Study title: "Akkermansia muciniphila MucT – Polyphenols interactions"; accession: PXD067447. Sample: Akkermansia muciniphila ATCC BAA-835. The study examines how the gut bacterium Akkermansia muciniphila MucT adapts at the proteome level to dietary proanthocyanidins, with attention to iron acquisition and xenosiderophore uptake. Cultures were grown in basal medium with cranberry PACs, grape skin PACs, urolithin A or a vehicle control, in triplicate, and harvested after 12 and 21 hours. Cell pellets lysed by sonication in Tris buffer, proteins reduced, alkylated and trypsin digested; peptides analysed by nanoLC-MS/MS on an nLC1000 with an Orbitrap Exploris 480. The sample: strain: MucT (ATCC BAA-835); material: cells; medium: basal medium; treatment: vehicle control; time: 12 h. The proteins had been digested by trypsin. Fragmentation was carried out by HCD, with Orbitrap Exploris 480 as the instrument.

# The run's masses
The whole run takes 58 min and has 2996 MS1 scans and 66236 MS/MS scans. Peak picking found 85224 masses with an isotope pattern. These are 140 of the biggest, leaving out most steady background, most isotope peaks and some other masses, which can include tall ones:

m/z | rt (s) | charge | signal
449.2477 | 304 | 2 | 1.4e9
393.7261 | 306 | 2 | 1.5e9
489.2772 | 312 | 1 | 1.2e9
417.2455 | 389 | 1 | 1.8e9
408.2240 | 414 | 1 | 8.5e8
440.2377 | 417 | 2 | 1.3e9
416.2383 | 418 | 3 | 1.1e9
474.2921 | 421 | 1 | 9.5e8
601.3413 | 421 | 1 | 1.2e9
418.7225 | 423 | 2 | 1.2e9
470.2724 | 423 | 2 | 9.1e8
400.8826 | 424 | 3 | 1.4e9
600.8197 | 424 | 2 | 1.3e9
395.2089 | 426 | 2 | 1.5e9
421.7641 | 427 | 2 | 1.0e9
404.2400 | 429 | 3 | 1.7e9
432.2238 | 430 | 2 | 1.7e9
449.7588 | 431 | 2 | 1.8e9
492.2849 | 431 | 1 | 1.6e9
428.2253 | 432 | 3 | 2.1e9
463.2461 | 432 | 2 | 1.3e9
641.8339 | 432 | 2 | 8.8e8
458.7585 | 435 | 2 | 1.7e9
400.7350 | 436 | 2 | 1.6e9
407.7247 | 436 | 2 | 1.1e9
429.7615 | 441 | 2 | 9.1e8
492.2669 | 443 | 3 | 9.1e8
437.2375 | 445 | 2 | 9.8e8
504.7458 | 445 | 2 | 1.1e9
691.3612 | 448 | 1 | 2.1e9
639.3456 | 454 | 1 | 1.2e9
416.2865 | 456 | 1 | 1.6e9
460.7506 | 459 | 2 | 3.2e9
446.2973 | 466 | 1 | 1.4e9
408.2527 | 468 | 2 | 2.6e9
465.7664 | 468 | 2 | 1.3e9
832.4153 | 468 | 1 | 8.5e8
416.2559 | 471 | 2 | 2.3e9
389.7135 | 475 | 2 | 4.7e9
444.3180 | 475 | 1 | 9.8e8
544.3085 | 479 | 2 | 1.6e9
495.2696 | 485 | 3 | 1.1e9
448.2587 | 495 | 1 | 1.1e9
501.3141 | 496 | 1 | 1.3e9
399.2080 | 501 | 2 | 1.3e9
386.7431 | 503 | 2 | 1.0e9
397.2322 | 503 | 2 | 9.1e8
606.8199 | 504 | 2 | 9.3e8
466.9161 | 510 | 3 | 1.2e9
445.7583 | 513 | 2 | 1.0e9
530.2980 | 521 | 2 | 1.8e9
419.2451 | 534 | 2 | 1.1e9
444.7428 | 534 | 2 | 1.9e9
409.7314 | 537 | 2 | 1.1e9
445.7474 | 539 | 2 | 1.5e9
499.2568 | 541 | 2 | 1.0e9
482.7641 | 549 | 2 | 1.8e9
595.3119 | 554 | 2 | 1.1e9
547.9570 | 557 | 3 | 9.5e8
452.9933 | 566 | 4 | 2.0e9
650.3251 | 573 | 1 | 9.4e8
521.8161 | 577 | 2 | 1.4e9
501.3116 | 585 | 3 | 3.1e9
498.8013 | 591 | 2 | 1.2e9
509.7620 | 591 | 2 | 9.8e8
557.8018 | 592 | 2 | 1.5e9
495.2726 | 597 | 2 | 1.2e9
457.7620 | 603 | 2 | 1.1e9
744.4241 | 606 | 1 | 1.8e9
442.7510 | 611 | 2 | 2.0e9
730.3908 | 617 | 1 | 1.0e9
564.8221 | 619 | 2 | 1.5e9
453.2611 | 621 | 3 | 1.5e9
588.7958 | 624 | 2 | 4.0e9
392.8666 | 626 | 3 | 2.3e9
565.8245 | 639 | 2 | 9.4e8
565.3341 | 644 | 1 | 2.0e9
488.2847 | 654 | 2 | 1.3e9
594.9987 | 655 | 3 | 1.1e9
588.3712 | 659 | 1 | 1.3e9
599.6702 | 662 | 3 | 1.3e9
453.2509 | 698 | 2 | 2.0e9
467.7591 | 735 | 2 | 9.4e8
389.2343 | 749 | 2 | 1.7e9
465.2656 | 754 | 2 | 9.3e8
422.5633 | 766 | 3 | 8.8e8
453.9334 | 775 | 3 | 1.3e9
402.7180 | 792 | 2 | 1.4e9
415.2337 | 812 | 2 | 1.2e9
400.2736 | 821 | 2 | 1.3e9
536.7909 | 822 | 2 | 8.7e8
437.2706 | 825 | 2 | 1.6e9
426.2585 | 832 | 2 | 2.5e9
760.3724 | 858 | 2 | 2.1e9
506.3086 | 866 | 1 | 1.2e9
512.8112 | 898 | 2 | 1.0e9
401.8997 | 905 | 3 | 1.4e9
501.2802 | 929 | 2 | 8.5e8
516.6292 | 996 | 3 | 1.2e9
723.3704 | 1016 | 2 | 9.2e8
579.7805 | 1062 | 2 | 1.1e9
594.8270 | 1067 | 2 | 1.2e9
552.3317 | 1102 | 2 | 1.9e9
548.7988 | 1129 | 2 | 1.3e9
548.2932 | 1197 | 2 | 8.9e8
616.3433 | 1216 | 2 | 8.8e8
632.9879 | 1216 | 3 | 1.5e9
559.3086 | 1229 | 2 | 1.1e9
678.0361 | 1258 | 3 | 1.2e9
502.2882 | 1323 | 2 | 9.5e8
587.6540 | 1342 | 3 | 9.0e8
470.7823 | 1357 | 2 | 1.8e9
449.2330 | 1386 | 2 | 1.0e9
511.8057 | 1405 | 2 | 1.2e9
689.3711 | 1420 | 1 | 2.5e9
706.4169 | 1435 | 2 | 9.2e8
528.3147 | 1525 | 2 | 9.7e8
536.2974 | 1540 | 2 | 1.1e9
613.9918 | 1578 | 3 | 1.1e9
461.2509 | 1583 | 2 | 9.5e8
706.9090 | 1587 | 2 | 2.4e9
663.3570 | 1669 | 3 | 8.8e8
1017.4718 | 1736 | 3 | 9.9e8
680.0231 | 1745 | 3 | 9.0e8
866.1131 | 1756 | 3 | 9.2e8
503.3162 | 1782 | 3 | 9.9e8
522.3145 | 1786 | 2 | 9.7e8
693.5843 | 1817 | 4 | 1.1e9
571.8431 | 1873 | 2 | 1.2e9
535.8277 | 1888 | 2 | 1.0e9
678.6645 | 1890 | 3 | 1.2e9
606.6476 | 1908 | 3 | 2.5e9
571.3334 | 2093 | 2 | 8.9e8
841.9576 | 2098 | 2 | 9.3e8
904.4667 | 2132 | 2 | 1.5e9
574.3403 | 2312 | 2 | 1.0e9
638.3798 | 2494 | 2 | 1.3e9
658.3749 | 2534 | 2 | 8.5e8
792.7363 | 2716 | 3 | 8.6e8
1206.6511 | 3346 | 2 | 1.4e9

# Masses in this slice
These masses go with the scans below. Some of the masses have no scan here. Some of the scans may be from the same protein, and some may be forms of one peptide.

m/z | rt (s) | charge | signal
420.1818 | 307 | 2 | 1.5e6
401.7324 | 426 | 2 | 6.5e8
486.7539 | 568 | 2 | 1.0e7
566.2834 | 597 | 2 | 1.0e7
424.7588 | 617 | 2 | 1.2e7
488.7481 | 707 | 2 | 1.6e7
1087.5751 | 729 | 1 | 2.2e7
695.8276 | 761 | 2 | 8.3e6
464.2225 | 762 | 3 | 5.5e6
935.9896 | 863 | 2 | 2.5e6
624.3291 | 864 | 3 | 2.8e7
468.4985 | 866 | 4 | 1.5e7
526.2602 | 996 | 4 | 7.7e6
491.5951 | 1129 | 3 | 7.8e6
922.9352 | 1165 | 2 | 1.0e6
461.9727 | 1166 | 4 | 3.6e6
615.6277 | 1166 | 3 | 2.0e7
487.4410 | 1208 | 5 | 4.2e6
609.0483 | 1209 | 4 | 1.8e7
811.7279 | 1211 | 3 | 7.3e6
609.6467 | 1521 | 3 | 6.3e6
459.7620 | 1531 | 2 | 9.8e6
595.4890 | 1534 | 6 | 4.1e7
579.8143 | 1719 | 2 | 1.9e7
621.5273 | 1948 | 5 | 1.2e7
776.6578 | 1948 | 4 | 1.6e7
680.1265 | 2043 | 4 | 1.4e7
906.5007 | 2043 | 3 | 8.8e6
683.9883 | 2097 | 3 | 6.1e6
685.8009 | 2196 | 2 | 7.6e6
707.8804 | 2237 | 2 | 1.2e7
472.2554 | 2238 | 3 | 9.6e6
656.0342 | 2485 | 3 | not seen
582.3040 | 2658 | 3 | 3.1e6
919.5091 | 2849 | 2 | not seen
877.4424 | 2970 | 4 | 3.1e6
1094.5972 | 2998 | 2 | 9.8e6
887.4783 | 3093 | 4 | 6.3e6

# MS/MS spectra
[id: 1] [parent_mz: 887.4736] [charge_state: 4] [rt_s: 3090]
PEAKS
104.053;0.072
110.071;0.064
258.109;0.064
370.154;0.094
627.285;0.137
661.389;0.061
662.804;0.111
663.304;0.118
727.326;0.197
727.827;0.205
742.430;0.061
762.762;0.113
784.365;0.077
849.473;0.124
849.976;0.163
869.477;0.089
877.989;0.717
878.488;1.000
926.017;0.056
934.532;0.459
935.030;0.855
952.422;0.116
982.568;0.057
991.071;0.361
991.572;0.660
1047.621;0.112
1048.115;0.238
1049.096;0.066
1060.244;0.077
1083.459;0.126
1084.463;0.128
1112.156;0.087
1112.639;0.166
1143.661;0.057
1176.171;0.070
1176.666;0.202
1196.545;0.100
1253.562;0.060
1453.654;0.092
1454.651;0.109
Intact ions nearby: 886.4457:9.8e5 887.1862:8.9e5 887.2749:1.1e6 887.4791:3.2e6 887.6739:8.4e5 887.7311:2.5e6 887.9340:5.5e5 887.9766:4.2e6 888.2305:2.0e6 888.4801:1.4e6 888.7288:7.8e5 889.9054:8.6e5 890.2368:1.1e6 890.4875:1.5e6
Fragment assignments: y15++ at 849.47, y16++ at 877.99, y17++ at 934.53, y18++ at 991.07, y19++ at 1047.62, y22++ at 1176.17, b3+ at 370.15, b8+ at 952.42, b9+ at 1083.46, b10+ at 1196.55, b11+ at 1253.56, b11++ at 627.29, b12++ at 662.80, b13+ at 1453.65, b13++ at 727.33, y16-NH3++ at 869.48, y17-NH3++ at 926.02, y18-NH3++ at 982.57, int GAE at 258.11, M immonium at 104.05, H immonium at 110.07, b12++ isotope at 663.30, b13++ isotope at 727.83, y15++ isotope at 849.98, y16++ isotope at 878.49, y17++ isotope at 935.03, y18++ isotope at 991.57, y19++ isotope at 1048.12, b9+ isotope at 1084.46, b13+ isotope at 1454.65
Ranked matches:
* TMHPQDLEMLGAEIILGNTYHLSLRPGSALIR (prob. 0.90)

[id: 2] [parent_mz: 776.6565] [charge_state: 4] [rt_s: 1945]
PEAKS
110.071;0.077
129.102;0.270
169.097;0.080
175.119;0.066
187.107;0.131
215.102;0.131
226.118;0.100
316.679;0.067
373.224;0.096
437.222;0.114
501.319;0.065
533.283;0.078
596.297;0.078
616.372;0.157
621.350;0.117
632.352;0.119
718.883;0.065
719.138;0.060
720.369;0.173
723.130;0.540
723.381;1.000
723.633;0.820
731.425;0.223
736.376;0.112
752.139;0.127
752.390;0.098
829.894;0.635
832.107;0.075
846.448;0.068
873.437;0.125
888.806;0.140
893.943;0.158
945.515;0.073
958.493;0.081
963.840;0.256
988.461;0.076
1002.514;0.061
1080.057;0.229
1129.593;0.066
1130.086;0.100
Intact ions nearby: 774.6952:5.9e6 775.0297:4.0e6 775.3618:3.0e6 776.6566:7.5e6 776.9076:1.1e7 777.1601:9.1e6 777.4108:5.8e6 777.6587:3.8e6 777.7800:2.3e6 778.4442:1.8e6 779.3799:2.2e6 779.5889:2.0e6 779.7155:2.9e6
Fragment assignments: y1+ at 175.12, y4+ at 621.35, y5+ at 736.38, y6+ at 873.44, y6++ at 437.22, y7+ at 988.46, y13++ at 829.89, y14++ at 893.94, y14+++ at 596.30, y17++ at 1080.06, y17+++ at 720.37, y18++ at 1129.59, y20+++ at 832.11, y22+++ at 888.81, y24+++ at 963.84, y24++++ at 723.13, b2+ at 215.10, b8+ at 846.45, b9+ at 945.52, a2+ at 187.11, int PQ at 226.12, int PFK at 373.22, int PFKK at 501.32, int PQGLH at 533.28, int PQGLHV at 632.35, H immonium at 110.07, y24++++ isotope at 723.38, y24++++ 2nd isotope at 723.63, y18++ isotope at 1130.09
Ranked matches:
* VDPQGLHVVPFKKPTTEELDHDFLWR (prob. 0.90)

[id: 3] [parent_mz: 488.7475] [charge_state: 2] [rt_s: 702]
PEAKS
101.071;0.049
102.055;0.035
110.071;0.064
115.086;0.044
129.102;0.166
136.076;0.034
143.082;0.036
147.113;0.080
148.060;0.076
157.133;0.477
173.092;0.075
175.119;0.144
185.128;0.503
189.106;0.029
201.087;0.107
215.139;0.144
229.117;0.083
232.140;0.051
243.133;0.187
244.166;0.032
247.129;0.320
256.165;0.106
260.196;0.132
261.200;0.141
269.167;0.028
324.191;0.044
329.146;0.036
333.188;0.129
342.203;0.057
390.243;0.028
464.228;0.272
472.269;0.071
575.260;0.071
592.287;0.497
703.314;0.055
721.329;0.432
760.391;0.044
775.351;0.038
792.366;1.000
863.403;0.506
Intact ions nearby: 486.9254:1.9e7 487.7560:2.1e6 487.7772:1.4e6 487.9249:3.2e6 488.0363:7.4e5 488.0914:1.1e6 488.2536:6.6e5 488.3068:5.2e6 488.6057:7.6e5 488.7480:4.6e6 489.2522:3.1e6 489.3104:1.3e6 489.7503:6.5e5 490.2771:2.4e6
Fragment assignments: y2+ at 232.14, y3+ at 333.19, y4+ at 464.23, y5+ at 592.29, y6+ at 721.33, y7+ at 792.37, y8+ at 863.40, b2+ at 185.13, b3+ at 256.17, y5-NH3+ at 575.26, y6-H2O+ at 703.31, a2+ at 157.13, int AA-CO at 115.09, int AA at 143.08, int AE-CO at 173.09, int AE at 201.09, int AEQ at 329.15, Q immonium at 101.07, E immonium at 102.06
Ranked matches:
* LAAEQMTRG (prob. 0.99)

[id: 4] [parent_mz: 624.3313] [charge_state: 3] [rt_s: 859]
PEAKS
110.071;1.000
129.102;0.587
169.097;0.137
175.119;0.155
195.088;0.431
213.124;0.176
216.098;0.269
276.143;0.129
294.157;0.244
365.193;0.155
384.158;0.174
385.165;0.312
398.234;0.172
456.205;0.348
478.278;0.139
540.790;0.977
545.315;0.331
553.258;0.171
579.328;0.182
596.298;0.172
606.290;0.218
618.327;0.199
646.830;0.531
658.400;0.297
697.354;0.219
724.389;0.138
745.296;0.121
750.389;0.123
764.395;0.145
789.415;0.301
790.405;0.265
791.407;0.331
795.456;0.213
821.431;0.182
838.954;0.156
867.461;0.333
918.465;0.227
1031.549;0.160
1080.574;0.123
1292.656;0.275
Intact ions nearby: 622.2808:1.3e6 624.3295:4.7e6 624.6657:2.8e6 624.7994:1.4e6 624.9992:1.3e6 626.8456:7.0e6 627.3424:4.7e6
Fragment assignments: y1+ at 175.12, y4+ at 545.32, y5+ at 658.40, y6+ at 795.46, y6++ at 398.23, y9+ at 1080.57, y9++ at 540.79, y11+ at 1292.66, y11++ at 646.83, y12++ at 697.35, y14++ at 789.42, y15++ at 838.95, y16++ at 867.46, b2+ at 195.09, b3+ at 294.16, b4+ at 365.19, b5+ at 478.28, b6+ at 579.33, b8+ at 791.41, b3-H2O+ at 276.14, p-H2O+++ at 618.33, H immonium at 110.07
Ranked matches:
* HGVALTPDGPMHIKNQR (prob. 0.99)

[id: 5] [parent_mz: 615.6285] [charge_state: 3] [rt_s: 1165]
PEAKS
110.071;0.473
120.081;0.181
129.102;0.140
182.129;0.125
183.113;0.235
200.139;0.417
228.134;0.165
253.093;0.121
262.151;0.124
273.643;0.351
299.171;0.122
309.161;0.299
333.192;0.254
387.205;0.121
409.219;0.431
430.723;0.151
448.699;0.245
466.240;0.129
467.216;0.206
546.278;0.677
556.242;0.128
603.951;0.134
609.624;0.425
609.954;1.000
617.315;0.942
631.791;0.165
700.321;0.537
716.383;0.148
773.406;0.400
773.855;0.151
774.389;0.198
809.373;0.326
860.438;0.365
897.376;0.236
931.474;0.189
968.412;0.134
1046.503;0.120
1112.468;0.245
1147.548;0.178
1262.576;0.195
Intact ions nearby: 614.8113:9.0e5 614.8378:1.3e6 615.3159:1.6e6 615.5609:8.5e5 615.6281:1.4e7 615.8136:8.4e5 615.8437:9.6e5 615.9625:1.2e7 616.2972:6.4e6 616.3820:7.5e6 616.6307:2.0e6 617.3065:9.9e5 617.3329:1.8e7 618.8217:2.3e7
Fragment assignments: y2+ at 262.15, y3+ at 409.22, y4+ at 546.28, y4++ at 273.64, y5+ at 617.32, y5++ at 309.16, y6+ at 716.38, y7+ at 773.41, y7++ at 387.21, y8+ at 860.44, y8++ at 430.72, y9+ at 931.47, y9++ at 466.24, y10+ at 1046.50, y11+ at 1147.55, y12+ at 1262.58, y12++ at 631.79, y13++ at 700.32, y14++ at 773.86, y15++ at 809.37, b2+ at 228.13, b3+ at 299.17, b8-NH3+ at 897.38, b8-H2O++ at 448.70, b9-NH3+ at 968.41, b11-NH3+ at 1112.47, b11-H2O++ at 556.24, a2+ at 200.14, p-H2O+++ at 609.62, p-NH3+++ at 609.95, int HD at 253.09, H immonium at 110.07, F immonium at 120.08
Ranked matches:
* QVAFHDTDASGVAHFSR (prob. 0.99)

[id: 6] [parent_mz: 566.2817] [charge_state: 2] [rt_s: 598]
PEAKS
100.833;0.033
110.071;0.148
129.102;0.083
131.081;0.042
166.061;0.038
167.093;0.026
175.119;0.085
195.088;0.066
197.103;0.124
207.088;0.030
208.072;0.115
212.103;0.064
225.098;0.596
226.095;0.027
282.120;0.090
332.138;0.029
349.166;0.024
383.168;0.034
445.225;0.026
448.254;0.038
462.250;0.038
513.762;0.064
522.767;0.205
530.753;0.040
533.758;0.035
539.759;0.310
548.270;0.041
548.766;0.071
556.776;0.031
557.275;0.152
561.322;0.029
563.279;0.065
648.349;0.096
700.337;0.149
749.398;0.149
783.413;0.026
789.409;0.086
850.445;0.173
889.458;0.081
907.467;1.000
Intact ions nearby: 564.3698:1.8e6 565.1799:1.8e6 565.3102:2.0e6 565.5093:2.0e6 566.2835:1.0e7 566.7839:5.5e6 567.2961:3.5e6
Fragment assignments: y1+ at 175.12, y2+ at 349.17, y3+ at 462.25, y4+ at 561.32, y5+ at 648.35, y6+ at 749.40, y7+ at 850.45, y8+ at 907.47, y9++ at 522.77, b2+ at 225.10, b3+ at 282.12, b4+ at 383.17, y2-NH3+ at 332.14, y3-NH3+ at 445.23, y8-H2O+ at 889.46, y9-H2O++ at 513.76, b2-H2O+ at 207.09, a2+ at 197.10, p-H2O++ at 557.28, int HG-CO at 167.09, int HG at 195.09, H immonium at 110.07
Ranked matches:
* SHGTTSVLC(pam)R (prob. 0.90)

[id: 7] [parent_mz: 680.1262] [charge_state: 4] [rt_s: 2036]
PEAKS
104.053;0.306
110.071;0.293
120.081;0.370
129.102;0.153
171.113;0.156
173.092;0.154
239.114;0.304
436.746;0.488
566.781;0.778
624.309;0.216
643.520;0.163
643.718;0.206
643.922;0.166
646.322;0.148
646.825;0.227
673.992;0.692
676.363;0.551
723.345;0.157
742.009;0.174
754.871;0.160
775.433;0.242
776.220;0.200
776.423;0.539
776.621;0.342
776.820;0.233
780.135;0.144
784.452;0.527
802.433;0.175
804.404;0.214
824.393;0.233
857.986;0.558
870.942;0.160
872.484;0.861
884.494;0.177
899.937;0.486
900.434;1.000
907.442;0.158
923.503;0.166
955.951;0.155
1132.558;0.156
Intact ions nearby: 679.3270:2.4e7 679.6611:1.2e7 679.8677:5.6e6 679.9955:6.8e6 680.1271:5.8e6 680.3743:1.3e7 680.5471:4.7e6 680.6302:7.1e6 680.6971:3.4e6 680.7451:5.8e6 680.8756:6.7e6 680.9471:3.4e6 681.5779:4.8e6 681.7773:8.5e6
Fragment assignments: y7+ at 676.36, y8+ at 775.43, y9+ at 872.48, y9++ at 436.75, b2+ at 171.11, b15++ at 784.45, b16++ at 857.99, b17++ at 923.50, y1-H2O+ at 129.10, M immonium at 104.05, H immonium at 110.07, F immonium at 120.08
Ranked matches:
* LGSLELPHGRVPTPIFMPVGTQGSVK (prob. 0.60)

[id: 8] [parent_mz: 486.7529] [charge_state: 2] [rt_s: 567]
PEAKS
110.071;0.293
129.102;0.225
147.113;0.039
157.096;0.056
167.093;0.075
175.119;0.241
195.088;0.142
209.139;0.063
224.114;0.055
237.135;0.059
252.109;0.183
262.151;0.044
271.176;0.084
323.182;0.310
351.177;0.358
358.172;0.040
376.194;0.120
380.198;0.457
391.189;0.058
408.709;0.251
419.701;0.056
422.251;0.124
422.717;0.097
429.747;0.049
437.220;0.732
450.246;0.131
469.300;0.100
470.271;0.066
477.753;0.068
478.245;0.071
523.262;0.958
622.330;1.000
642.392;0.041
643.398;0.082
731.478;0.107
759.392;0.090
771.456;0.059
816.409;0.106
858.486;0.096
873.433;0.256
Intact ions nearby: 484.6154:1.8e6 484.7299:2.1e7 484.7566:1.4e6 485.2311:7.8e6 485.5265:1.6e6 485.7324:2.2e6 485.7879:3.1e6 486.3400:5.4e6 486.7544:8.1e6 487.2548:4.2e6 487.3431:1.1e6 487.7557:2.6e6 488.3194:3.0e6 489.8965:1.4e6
Fragment assignments: y1+ at 175.12, y2+ at 262.15, y3+ at 376.19, y4+ at 523.26, y5+ at 622.33, y6+ at 759.39, y6++ at 380.20, y7+ at 816.41, y7++ at 408.71, y8+ at 873.43, y8++ at 437.22, b2+ at 157.10, b4+ at 351.18, b5+ at 450.25, b8-NH3++ at 391.19, a2+ at 129.10, a4+ at 323.18, a5+ at 422.25, p-H2O++ at 477.75, p-NH3++ at 478.25, int GH-CO at 167.09, int GH at 195.09, int HV-CO at 209.14, int HV at 237.14, int GGH at 252.11, H immonium at 110.07
Ranked matches:
* VGGHVFNSR (prob. 0.99)

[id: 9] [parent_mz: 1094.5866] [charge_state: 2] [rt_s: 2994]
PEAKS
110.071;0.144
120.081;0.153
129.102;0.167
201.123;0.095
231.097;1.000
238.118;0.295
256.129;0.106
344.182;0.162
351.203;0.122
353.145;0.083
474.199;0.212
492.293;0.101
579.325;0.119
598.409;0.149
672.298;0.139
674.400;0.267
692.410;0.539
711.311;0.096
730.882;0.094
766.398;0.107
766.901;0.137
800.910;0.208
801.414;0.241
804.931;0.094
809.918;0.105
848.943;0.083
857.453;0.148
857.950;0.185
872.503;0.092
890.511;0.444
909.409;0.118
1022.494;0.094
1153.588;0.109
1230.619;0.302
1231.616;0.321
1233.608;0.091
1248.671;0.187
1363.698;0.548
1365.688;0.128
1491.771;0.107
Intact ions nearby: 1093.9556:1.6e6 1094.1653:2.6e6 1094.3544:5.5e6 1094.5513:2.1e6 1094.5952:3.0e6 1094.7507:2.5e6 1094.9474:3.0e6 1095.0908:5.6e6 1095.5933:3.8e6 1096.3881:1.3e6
Fragment assignments: y2+ at 231.10, y3+ at 344.18, b4+ at 492.29, b5+ at 579.33, b6+ at 692.41, b8+ at 890.51, b11+ at 1248.67, b12+ at 1363.70, b13++ at 730.88, b14++ at 766.40, b15++ at 809.92, b6-H2O+ at 674.40, b8-H2O+ at 872.50, b15-H2O++ at 800.91, b16-H2O++ at 857.45, b16-NH3++ at 857.95, int LS at 201.12, int PAS-H2O at 238.12, int PAS at 256.13, int PNFD at 474.20, int PTPNFD at 672.30, H immonium at 110.07, F immonium at 120.08, b14++ isotope at 766.90, b15-H2O++ isotope at 801.41
Ranked matches:
* HLQLSLPTPNFDPASIIIPD (prob. 0.99)

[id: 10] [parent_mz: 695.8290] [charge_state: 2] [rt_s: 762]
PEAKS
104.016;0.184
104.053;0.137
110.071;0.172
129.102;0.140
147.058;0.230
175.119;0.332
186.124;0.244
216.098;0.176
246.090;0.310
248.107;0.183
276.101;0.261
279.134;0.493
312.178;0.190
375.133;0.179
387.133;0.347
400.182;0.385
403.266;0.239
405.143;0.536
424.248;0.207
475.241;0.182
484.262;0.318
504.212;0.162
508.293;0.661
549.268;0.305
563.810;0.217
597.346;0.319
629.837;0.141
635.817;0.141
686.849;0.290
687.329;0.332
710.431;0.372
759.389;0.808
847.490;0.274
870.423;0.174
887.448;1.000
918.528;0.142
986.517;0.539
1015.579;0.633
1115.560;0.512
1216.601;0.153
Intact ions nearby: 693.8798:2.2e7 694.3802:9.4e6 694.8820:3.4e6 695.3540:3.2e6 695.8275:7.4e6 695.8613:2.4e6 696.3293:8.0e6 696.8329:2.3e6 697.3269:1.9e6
Fragment assignments: y1+ at 175.12, y2+ at 312.18, y3+ at 475.24, y6+ at 759.39, y7+ at 887.45, y8+ at 986.52, y9+ at 1115.56, y10+ at 1216.60, b2+ at 276.10, b3+ at 405.14, b4+ at 504.21, y7-NH3+ at 870.42, b3-H2O+ at 387.13, a1+ at 147.06, a2+ at 248.11, H immonium at 110.07
Ranked matches:
* C(pam)TEVQGNLYHR (prob. 0.90)

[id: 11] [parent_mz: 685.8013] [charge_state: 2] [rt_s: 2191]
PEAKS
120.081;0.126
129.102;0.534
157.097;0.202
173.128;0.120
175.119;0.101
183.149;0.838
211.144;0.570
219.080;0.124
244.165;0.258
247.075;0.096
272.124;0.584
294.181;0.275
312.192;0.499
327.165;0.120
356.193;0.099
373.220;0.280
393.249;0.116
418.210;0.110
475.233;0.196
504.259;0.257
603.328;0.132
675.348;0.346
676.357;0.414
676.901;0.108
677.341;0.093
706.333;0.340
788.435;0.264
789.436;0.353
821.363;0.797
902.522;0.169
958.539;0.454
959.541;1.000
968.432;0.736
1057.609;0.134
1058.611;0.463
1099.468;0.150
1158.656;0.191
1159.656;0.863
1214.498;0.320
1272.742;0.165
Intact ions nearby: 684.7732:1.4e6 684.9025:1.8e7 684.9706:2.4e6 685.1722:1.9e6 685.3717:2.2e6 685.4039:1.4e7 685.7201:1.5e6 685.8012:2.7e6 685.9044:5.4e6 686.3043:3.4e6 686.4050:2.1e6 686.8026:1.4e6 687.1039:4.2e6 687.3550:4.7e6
Fragment assignments: y1+ at 175.12, y3+ at 373.22, y4+ at 504.26, y5+ at 603.33, y6+ at 706.33, y7+ at 821.36, y8+ at 968.43, y9+ at 1099.47, y10+ at 1214.50, b2+ at 157.10, b3+ at 272.12, y3-NH3+ at 356.19, a2+ at 129.10, F immonium at 120.08
Ranked matches:
* GVDMFDCVMPTR (prob. 0.99)

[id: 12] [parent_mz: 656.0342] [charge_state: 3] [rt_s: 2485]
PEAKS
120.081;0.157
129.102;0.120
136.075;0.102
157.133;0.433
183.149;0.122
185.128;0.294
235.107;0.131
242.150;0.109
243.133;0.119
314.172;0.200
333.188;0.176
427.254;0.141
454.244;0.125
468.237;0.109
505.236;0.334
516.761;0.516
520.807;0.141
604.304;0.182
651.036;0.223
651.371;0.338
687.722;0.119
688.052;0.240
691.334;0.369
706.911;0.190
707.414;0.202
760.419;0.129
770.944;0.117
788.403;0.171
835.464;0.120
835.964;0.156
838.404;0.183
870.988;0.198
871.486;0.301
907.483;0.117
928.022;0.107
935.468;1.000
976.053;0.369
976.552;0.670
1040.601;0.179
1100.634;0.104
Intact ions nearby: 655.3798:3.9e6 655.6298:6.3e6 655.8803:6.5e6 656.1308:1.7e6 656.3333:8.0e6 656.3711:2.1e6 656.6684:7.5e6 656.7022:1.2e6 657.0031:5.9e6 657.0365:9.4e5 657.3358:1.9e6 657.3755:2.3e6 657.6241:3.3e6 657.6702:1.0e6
Fragment assignments: y16++ at 760.42, b2+ at 235.11, y1-H2O+ at 129.10, Y immonium at 136.08
Ranked matches:
* YAVIGAGVSGLSMAGMLLKK (prob. 0.55)
Likely interfering peptide: FILHYNFPPFSVGDTGR [z=3] - y3+ at 333.19, y5+ at 505.24, y6+ at 604.30, y7+ at 691.33, y8+ at 838.40

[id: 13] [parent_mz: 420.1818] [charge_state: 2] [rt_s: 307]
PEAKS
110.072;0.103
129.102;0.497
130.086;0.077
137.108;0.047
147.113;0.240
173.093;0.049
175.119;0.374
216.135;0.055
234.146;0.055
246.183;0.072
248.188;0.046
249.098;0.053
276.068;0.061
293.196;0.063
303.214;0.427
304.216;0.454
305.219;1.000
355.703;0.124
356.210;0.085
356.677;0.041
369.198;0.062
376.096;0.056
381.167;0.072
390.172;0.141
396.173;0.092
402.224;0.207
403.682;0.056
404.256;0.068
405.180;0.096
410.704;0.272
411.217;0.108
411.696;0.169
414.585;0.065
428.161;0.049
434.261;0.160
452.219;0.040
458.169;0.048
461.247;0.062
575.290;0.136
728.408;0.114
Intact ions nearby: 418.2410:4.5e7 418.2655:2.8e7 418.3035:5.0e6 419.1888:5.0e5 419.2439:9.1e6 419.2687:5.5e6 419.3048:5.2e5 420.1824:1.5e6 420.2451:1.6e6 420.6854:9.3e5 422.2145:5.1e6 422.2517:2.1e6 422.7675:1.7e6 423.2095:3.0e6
Fragment assignments: none
Ranked matches: no peptide assigned

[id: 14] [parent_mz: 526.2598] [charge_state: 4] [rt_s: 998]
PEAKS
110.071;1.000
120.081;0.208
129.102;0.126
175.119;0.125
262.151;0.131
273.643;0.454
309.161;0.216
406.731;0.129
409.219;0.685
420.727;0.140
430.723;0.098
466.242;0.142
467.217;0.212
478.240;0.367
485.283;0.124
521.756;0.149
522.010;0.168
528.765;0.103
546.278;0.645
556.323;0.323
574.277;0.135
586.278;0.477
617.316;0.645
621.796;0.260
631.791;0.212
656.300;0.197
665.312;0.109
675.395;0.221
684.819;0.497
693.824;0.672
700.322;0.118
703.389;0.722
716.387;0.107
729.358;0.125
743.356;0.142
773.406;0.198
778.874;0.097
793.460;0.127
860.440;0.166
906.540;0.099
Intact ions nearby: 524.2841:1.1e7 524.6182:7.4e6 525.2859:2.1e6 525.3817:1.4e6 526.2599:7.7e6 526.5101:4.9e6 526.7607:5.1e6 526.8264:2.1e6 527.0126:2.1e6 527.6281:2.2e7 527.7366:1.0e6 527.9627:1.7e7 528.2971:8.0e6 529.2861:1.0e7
Against scan 5, this peptide measures about 257.15 Da heavier. Recurring here: that scan's y5++, y6+, y7+, y8+, y8++, y9++, y12++ and y13++. Moved by the same mass: scan 5's b2+ to 485.28 (b4+ here), b3+ to 556.32 (b5+ here).
Fragment assignments: y1+ at 175.12, y2+ at 262.15, y3+ at 409.22, y4+ at 546.28, y4++ at 273.64, y5+ at 617.32, y5++ at 309.16, y6+ at 716.39, y7+ at 773.41, y8+ at 860.44, y8++ at 430.72, y9++ at 466.24, y11++ at 574.28, y12++ at 631.79, y13++ at 700.32, y13+++ at 467.22, b4+ at 485.28, b5+ at 556.32, b6+ at 703.39, b7++ at 420.73, b8++ at 478.24, b9++ at 528.77, b10++ at 586.28, b11++ at 621.80, b12++ at 665.31, b13++ at 693.82, b14++ at 743.36, b15++ at 778.87, b13-H2O++ at 684.82, a6+ at 675.40, p-H2O++++ at 521.76, H immonium at 110.07, F immonium at 120.08, p-H2O++++ isotope at 522.01
Ranked matches:
* TRQVAFHDTDASGVAHFSR (prob. 0.99)

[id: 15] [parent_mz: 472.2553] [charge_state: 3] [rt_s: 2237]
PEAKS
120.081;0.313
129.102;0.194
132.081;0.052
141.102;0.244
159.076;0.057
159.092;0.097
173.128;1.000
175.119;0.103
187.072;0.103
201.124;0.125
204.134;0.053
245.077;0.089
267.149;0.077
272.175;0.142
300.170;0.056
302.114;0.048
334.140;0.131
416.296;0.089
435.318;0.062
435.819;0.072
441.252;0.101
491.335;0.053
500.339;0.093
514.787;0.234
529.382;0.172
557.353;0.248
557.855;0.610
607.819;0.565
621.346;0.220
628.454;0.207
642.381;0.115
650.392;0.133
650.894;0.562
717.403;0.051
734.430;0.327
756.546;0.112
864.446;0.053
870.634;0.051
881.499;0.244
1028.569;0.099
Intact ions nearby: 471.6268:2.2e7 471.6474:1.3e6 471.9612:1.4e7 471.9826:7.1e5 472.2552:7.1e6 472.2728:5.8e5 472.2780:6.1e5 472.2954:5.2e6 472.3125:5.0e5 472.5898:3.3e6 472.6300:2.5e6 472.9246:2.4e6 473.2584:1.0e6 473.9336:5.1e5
Fragment assignments: y2+ at 204.13, y5+ at 621.35, y6+ at 734.43, y7+ at 881.50, y7++ at 441.25, y8+ at 1028.57, y8++ at 514.79, y10++ at 607.82, b2+ at 201.12, y1-H2O+ at 129.10, y6-NH3+ at 717.40, a2+ at 173.13, int GE-CO at 159.08, int GE at 187.07, int GEF at 334.14, F immonium at 120.08
Ranked matches:
* SLGEFFLNRFGK (prob. 0.99)
Likely interfering peptide: LWDELKVLLKR [z=3] - y1+ at 175.12, b2+ at 300.17, y3+ at 416.30, y4+ at 529.38, y5+ at 628.45, y6+ at 756.55

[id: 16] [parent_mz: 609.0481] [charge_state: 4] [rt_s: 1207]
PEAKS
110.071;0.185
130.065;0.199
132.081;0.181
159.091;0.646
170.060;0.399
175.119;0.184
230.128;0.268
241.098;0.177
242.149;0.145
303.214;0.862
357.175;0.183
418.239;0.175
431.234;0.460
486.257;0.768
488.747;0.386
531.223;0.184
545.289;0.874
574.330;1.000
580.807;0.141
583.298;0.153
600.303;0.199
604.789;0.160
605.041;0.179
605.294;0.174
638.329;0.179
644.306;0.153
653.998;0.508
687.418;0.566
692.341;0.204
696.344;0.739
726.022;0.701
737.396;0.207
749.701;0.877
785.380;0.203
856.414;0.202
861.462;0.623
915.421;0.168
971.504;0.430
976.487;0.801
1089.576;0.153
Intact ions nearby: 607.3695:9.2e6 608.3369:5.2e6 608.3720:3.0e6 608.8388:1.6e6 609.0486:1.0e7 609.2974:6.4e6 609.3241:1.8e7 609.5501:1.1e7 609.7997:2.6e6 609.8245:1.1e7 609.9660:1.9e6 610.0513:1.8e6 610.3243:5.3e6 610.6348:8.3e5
Fragment assignments: y1+ at 175.12, y5+ at 638.33, y6+ at 737.40, y8+ at 971.50, y8++ at 486.26, y10++ at 583.30, y12++ at 696.34, y17+++ at 654.00, y18+++ at 692.34, y19+++ at 726.02, y20+++ at 749.70, a2+ at 230.13, p-NH3++++ at 604.79, H immonium at 110.07, W immonium at 159.09, p-NH3++++ isotope at 605.04, p-NH3++++ 2nd isotope at 605.29
Ranked matches:
* WATDSRPIDPEGHPHVTQFSR (prob. 0.99)

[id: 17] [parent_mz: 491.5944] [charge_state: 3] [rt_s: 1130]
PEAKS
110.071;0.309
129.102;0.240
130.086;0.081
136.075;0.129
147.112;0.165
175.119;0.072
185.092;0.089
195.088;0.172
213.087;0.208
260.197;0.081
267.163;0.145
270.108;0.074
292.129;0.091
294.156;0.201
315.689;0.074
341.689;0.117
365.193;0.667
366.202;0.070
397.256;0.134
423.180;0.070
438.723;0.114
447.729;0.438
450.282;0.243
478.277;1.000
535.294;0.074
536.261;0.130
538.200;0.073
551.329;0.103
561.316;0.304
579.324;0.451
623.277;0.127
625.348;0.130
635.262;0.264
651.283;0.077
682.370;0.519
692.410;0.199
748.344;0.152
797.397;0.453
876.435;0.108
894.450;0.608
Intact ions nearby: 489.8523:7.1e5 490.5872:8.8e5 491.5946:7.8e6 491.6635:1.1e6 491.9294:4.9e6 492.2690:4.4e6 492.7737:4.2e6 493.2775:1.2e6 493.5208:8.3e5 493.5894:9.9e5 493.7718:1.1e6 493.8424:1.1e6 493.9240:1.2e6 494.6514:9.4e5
Against scan 4, this peptide measures about 398.21 Da lighter. Recurring here: scan 4's b2+, b3+, b4+, b5+ and b6+. Moved by the same mass, divided by the ion's charge: that scan's y5+ to 260.20 (y2+ here), y6+ to 397.26 (y3+ here), y9+ to 682.37 (y6+ here), y9++ to 341.69 (y6++ here), y11+ to 894.45 (y8+ here).
Fragment assignments: y1+ at 147.11, y2+ at 260.20, y3+ at 397.26, y5+ at 625.35, y6+ at 682.37, y6++ at 341.69, y7+ at 797.40, y8+ at 894.45, y8++ at 447.73, b2+ at 195.09, b3+ at 294.16, b4+ at 365.19, b5+ at 478.28, b6+ at 579.32, y1-H2O+ at 129.10, y1-NH3+ at 130.09, y8-H2O+ at 876.44, y8-H2O++ at 438.72, b6-H2O+ at 561.32, a5+ at 450.28, a6+ at 551.33, int PD-CO at 185.09, int PD at 213.09, int PDG at 270.11, int GPMH at 423.18, int PDGPMH at 635.26, H immonium at 110.07
Ranked matches:
* HGVALTPDGPMHIK (prob. 0.99)

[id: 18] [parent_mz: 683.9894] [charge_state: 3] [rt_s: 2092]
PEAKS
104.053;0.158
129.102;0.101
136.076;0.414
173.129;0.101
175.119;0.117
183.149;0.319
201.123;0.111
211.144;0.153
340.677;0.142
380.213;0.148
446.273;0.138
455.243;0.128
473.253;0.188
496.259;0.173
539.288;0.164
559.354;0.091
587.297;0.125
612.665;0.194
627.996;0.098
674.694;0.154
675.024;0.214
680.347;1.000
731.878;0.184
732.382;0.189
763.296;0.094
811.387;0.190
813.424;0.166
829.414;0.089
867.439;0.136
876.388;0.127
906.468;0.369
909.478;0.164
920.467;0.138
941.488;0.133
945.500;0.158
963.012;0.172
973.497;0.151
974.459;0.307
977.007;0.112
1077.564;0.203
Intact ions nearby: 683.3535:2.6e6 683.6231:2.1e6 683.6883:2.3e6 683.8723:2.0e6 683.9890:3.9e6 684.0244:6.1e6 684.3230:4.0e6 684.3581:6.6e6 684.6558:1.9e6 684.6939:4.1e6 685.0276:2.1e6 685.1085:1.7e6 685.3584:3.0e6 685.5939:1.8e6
Fragment assignments: y1+ at 175.12, y4+ at 496.26, y6+ at 680.35, y6++ at 340.68, y7+ at 811.39, y8+ at 974.46, b2+ at 201.12, a2+ at 173.13, M immonium at 104.05, Y immonium at 136.08
Ranked matches:
* ISPNDYSWIYMPSPSHR (prob. 0.90)

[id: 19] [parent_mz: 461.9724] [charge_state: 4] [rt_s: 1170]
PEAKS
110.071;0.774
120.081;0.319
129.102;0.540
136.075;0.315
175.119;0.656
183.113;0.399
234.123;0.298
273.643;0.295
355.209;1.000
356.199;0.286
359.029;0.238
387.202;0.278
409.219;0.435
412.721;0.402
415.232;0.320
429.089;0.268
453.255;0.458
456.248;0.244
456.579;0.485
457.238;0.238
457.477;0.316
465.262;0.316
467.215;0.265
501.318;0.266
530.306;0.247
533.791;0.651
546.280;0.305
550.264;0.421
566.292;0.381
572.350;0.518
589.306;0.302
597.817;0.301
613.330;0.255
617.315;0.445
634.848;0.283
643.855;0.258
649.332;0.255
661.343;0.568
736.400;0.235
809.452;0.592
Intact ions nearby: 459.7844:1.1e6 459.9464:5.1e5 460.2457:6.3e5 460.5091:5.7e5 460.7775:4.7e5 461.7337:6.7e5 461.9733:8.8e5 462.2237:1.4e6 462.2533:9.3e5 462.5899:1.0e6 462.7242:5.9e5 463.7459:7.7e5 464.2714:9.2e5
The same neutral mass as scan 5, at another charge and at about the same time. Recurring here: scan 5's y3+, y4+, y4++, y5+ and y7++.
Fragment assignments: y1+ at 175.12, y3+ at 409.22, y4+ at 546.28, y4++ at 273.64, y5+ at 617.32, y7++ at 387.20, y13+++ at 467.22, y9-H2O++ at 457.24, H immonium at 110.07, F immonium at 120.08
Ranked matches:
* QVAFHDTDASGVAHFSR (prob. 0.90)

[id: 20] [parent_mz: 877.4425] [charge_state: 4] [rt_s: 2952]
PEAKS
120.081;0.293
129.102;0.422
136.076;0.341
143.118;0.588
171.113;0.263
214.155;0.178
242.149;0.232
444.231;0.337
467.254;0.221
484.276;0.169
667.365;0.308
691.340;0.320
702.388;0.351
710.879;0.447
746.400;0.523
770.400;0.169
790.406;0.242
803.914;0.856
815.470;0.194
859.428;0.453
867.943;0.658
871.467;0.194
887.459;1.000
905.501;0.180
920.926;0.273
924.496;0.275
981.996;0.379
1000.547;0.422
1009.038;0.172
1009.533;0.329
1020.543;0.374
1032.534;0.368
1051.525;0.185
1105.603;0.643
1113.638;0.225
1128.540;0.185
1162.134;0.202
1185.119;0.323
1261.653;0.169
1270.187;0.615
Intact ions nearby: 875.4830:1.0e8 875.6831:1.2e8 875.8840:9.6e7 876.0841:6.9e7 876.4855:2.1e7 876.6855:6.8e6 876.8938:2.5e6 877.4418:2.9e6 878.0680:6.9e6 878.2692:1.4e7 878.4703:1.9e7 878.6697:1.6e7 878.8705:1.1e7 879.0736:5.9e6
Fragment assignments: y6+ at 691.34, y7+ at 790.41, y8+ at 887.46, y8++ at 444.23, y21+++ at 859.43, b2+ at 242.15, b4+ at 484.28, b4-NH3+ at 467.25, a2+ at 214.16, F immonium at 120.08, Y immonium at 136.08
Ranked matches:
* QLELIPFSPVYLAHHWEEYTYPVQDVSSR picked at isotope +3 (prob. 0.60)

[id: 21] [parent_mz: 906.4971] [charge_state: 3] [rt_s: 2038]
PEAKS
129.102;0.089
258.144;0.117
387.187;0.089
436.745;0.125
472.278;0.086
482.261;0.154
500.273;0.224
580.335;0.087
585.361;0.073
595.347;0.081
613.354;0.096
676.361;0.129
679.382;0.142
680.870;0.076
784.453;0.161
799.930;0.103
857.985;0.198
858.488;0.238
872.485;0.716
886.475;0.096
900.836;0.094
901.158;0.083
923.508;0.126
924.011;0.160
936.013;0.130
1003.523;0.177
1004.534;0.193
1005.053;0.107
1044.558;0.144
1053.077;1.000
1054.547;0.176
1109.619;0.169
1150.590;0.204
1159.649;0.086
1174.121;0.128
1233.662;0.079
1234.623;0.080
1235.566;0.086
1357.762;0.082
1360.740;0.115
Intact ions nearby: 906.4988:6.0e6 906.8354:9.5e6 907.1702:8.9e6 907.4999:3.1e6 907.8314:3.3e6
Fragment assignments: y7+ at 676.36, y9+ at 872.49, y9++ at 436.75, y10+ at 1003.52, y11+ at 1150.59, y13+ at 1360.74, y13++ at 680.87, y18++ at 936.01, y19++ at 1004.53, y20++ at 1053.08, y21++ at 1109.62, y22++ at 1174.12, b3+ at 258.14, b5+ at 500.27, b6+ at 613.35, b11+ at 1159.65, b11++ at 580.34, b13+ at 1357.76, b13++ at 679.38, b15++ at 784.45, b16++ at 857.99, b17++ at 923.51, y1-H2O+ at 129.10, y20-NH3++ at 1044.56, b5-H2O+ at 482.26, b6-H2O+ at 595.35, b9-H2O+ at 886.48, a5+ at 472.28, a6+ at 585.36, p-NH3+++ at 900.84, int GSLE at 387.19, b16++ isotope at 858.49, b17++ isotope at 924.01
Ranked matches:
* LGSLELPHGRVPTPIFMPVGTQGSVK (prob. 0.90)

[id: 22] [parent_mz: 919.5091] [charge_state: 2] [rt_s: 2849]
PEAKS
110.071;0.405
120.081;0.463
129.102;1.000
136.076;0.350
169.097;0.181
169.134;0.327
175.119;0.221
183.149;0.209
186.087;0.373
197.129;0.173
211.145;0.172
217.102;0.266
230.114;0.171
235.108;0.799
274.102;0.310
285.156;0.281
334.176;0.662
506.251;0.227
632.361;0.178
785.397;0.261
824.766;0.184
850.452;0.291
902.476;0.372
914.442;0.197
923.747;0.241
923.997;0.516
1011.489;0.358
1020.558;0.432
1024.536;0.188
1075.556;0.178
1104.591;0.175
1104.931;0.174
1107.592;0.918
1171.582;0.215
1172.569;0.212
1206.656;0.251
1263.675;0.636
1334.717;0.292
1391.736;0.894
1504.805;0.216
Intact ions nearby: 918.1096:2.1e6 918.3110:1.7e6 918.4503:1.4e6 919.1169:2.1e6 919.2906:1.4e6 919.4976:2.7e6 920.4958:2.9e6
Fragment assignments: y8+ at 850.45, y10+ at 1020.56, y11+ at 1107.59, y12+ at 1206.66, y13+ at 1263.68, y14+ at 1334.72, y15+ at 1391.74, b2+ at 235.11, b3+ at 334.18, y1-H2O+ at 129.10, int GAG at 186.09, int GAGV at 285.16, Y immonium at 136.08
Ranked matches:
* YAVIGAGVSGLSMAGMLLK (prob. 0.90)

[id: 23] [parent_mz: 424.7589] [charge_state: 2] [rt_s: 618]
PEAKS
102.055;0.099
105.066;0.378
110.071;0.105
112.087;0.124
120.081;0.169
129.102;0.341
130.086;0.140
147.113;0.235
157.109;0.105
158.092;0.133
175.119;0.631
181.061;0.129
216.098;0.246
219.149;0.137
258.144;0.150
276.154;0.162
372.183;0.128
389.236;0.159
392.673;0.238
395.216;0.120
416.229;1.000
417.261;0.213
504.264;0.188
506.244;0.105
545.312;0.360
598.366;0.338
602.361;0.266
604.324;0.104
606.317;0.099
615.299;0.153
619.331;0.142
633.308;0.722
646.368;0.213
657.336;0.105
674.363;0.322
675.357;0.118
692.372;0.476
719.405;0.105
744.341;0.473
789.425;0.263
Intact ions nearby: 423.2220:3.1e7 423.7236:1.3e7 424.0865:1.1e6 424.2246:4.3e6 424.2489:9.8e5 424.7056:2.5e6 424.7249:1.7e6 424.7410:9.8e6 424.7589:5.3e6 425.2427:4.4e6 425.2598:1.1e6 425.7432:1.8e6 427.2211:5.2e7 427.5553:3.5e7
Fragment assignments: y1+ at 175.12, y1-H2O+ at 157.11, y1-NH3+ at 158.09, R-NH3 immonium at 112.09
Ranked matches:
* GRYVVVR (prob. 0.60)

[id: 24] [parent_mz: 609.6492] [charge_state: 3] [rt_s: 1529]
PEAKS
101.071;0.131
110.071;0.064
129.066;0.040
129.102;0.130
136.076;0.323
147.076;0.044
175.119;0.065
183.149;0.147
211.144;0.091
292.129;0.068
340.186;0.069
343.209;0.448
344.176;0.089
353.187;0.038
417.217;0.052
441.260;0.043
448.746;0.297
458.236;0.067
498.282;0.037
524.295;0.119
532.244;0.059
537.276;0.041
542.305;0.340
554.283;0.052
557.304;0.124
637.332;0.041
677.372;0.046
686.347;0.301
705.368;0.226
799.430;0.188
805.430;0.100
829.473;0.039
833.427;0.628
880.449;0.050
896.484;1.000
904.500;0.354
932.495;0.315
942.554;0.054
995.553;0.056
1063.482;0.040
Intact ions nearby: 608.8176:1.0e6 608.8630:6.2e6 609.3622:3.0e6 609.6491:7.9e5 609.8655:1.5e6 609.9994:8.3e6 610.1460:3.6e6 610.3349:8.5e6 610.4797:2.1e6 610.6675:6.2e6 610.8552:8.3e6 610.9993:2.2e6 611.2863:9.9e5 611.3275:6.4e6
Fragment assignments: y1+ at 175.12, y5+ at 637.33, y8+ at 880.45, y10++ at 554.28, y7-H2O+ at 805.43, b4-H2O+ at 532.24, b10-H2O++ at 537.28, a1+ at 101.07, H immonium at 110.07, Y immonium at 136.08
Ranked matches:
* QHHFGIVQGSVYADLR (prob. 0.90)
Likely interfering peptide: RVGGATYQVPLEVDPAR [z=3] - y3+ at 343.21, b5+ at 441.26, y4+ at 458.24, b6+ at 542.31, y5+ at 557.30, y6+ at 686.35, b7+ at 705.37, y7+ at 799.43, b8+ at 833.43, y8+ at 896.48, b9+ at 932.50, y9+ at 995.55

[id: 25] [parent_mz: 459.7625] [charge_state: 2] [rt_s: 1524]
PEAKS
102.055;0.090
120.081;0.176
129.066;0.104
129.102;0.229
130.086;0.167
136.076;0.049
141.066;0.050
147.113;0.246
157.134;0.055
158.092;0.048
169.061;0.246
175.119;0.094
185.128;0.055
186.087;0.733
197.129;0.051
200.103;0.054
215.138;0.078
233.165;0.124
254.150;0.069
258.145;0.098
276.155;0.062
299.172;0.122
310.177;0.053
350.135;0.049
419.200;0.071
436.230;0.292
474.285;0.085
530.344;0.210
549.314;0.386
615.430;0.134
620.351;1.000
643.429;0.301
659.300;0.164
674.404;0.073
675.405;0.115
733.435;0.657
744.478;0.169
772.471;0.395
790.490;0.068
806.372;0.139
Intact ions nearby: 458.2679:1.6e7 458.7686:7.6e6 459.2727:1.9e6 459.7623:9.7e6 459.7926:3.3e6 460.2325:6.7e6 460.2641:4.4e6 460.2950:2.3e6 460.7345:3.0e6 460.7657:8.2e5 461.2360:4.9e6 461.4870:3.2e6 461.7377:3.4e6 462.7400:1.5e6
Fragment assignments: y1+ at 175.12, y3+ at 436.23, y4+ at 549.31, y5+ at 620.35, y6+ at 733.44, b2+ at 186.09, b3+ at 299.17, y3-NH3+ at 419.20, b2-NH3+ at 169.06, a2+ at 158.09, int IA-CO at 157.13, int IA at 185.13, F immonium at 120.08
Ranked matches:
* GQIAIFNR (prob. 0.99)

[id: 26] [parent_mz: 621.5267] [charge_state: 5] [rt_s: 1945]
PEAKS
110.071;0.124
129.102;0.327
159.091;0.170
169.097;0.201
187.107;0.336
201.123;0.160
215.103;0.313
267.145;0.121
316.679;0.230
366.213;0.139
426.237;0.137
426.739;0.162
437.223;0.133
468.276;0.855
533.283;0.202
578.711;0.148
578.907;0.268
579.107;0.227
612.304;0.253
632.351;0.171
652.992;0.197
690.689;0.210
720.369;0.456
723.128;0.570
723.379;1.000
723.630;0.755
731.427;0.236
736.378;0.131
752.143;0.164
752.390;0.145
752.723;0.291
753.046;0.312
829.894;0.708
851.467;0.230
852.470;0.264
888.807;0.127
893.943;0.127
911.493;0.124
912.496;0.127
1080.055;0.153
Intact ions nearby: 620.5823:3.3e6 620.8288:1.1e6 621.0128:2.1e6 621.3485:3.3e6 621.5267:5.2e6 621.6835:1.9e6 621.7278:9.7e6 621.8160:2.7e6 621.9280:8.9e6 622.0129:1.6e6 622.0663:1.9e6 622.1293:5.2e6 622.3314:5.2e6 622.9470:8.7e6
The same neutral mass as scan 2, at another charge and at about the same time. Shared peaks include scan 2's b2+, y5+, y6++, y13++, y14++, y17++, y17+++ and y22+++.
Fragment assignments: y5+ at 736.38, y6++ at 437.22, y13++ at 829.89, y14++ at 893.94, y17++ at 1080.06, y17+++ at 720.37, y22+++ at 888.81, y24^5 at 578.71, b2+ at 215.10, a2+ at 187.11, int PQGLH at 533.28, int PQGLHV at 632.35, H immonium at 110.07, W immonium at 159.09, y24^5 isotope at 578.91, y24^5 2nd isotope at 579.11
Ranked matches:
* VDPQGLHVVPFKKPTTEELDHDFLWR (prob. 0.90)

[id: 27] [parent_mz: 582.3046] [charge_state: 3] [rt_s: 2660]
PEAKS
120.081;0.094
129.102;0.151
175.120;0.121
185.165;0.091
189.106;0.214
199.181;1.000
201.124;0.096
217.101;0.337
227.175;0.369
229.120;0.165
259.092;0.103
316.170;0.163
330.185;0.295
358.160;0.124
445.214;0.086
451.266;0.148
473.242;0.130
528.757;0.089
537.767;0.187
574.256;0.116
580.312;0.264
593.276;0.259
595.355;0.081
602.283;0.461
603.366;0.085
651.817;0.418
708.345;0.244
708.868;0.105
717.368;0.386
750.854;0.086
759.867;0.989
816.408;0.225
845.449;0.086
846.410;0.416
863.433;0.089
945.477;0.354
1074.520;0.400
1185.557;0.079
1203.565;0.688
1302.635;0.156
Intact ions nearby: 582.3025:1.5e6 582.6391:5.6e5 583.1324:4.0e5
Fragment assignments: y1+ at 175.12, y3+ at 451.27, y4+ at 580.31, y5+ at 717.37, y6+ at 846.41, y7+ at 945.48, y7++ at 473.24, y8+ at 1074.52, y8++ at 537.77, y9+ at 1203.57, y9++ at 602.28, y10+ at 1302.64, y10++ at 651.82, y12++ at 759.87, y13++ at 816.41, b2+ at 227.18, b3+ at 330.19, y8-H2O++ at 528.76, y9-H2O+ at 1185.56, y9-H2O++ at 593.28, y12-H2O++ at 750.85, a2+ at 199.18, int LC-CO at 189.11, int VE-CO at 201.12, int LC at 217.10, int VE at 229.12, int EE at 259.09, int CLV at 316.17, int VEE at 358.16, int CLVE at 445.21
Ranked matches:
* LLCLVEEVEHEYLR (prob. 0.99)

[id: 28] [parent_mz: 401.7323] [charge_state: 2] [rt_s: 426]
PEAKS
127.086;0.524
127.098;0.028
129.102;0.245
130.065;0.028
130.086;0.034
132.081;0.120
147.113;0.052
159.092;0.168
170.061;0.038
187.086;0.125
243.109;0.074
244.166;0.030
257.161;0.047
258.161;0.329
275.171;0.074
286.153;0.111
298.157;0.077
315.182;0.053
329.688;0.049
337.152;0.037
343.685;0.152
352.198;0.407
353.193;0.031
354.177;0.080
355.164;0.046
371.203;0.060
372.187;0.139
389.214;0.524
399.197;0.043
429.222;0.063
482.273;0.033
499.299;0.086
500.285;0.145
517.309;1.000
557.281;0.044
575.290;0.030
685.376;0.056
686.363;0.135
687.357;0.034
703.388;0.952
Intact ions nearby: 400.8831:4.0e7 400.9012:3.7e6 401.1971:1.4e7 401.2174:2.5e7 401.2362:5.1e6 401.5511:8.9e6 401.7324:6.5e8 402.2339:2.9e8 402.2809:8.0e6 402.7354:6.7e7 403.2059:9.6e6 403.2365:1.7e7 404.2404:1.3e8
Fragment assignments: none
Ranked matches: unassigned

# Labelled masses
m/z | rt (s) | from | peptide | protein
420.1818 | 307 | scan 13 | unknown | -
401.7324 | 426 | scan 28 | unknown | -
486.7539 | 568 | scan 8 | VGGHVFNSR | UDP-galactopyranose mutase (B2UR13)
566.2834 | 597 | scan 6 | SHGTTSVLC(pam)R | UDP-galactopyranose mutase (B2UR13)
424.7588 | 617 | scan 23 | GRYVVVR (uncertain) | Thioesterase superfamily protein (B2UMU6), if the peptide is right
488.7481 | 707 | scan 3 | LAAEQMTRG | UDP-galactopyranose mutase (B2UR13)
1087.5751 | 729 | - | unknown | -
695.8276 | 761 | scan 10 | C(pam)TEVQGNLYHR | UDP-galactopyranose mutase (B2UR13)
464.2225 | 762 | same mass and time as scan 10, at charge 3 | C(pam)TEVQGNLYHR | UDP-galactopyranose mutase (B2UR13)
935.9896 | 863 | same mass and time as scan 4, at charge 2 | HGVALTPDGPMHIKNQR | tgt
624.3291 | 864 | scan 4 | HGVALTPDGPMHIKNQR | tgt
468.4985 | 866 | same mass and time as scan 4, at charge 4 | HGVALTPDGPMHIKNQR | tgt
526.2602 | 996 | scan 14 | TRQVAFHDTDASGVAHFSR | Thioesterase superfamily protein (B2UMU6)
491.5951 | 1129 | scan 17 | HGVALTPDGPMHIK | tgt
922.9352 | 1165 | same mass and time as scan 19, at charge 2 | QVAFHDTDASGVAHFSR | Thioesterase superfamily protein (B2UMU6)
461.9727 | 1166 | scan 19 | QVAFHDTDASGVAHFSR | Thioesterase superfamily protein (B2UMU6)
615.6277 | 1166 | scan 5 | QVAFHDTDASGVAHFSR | Thioesterase superfamily protein (B2UMU6)
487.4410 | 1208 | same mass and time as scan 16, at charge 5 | WATDSRPIDPEGHPHVTQFSR | tgt
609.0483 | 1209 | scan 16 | WATDSRPIDPEGHPHVTQFSR | tgt
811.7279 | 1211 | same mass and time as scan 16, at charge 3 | WATDSRPIDPEGHPHVTQFSR | tgt
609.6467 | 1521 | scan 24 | QHHFGIVQGSVYADLR | tgt
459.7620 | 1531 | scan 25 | GQIAIFNR | Nudix hydrolase domain-containing protein (B2UNT5)
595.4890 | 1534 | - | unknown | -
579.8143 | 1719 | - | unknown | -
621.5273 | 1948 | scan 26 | VDPQGLHVVPFKKPTTEELDHDFLWR | Nudix hydrolase domain-containing protein (B2UNT5)
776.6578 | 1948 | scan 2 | VDPQGLHVVPFKKPTTEELDHDFLWR | Nudix hydrolase domain-containing protein (B2UNT5)
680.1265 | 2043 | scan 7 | LGSLELPHGRVPTPIFMPVGTQGSVK (uncertain) | tgt, if the peptide is right
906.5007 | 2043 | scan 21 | LGSLELPHGRVPTPIFMPVGTQGSVK | tgt
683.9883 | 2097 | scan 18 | ISPNDYSWIYMPSPSHR | UDP-galactopyranose mutase (B2UR13)
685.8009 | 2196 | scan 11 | GVDMFDCVMPTR | tgt
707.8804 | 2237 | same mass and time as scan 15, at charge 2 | SLGEFFLNRFGK | UDP-galactopyranose mutase (B2UR13)
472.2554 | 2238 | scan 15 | SLGEFFLNRFGK | UDP-galactopyranose mutase (B2UR13)
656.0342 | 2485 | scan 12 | YAVIGAGVSGLSMAGMLLKK (uncertain) | UDP-galactopyranose mutase (B2UR13), if the peptide is right
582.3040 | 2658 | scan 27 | LLCLVEEVEHEYLR | Thioesterase superfamily protein (B2UMU6)
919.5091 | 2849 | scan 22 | YAVIGAGVSGLSMAGMLLK | UDP-galactopyranose mutase (B2UR13)
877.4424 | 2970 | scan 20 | QLELIPFSPVYLAHHWEEYTYPVQDVSSR picked at isotope +3 (uncertain) | UDP-galactopyranose mutase (B2UR13), if the peptide is right
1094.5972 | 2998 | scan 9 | HLQLSLPTPNFDPASIIIPD | Nudix hydrolase domain-containing protein (B2UNT5)
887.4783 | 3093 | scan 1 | TMHPQDLEMLGAEIILGNTYHLSLRPGSALIR | tgt

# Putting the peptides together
- Scans 1, 4, 11, 16, 17, 21 and 24: 7 peptides of Queuine tRNA-ribosyltransferase (tgt, B2UMR2). These scans cover residues 16-73, 187-202, 266-277 and 281-318 of its 377 residues. Scan 7 may belong here too.
- Scans 2, 9, 25 and 26: 3 peptides of Nudix hydrolase domain-containing protein (Amuc_0467, B2UNT5). These scans cover residues 260-285, 294-301 and 428-447 of its 447 residues.
- Scans 3, 6, 8, 10, 15, 18 and 22: 7 peptides of UDP-galactopyranose mutase (Amuc_1072, B2UR13). These scans cover residues 4-22, 42-61, 132-143, 278-304 and 413-421 of its 421 residues. Scans 12 and 20 may belong here too.
- Scans 5, 14, 19 and 27: 3 peptides of Thioesterase superfamily protein (Amuc_0310, B2UMU6). These scans cover residues 6-38 of its 136 residues. Scan 23 may belong here too.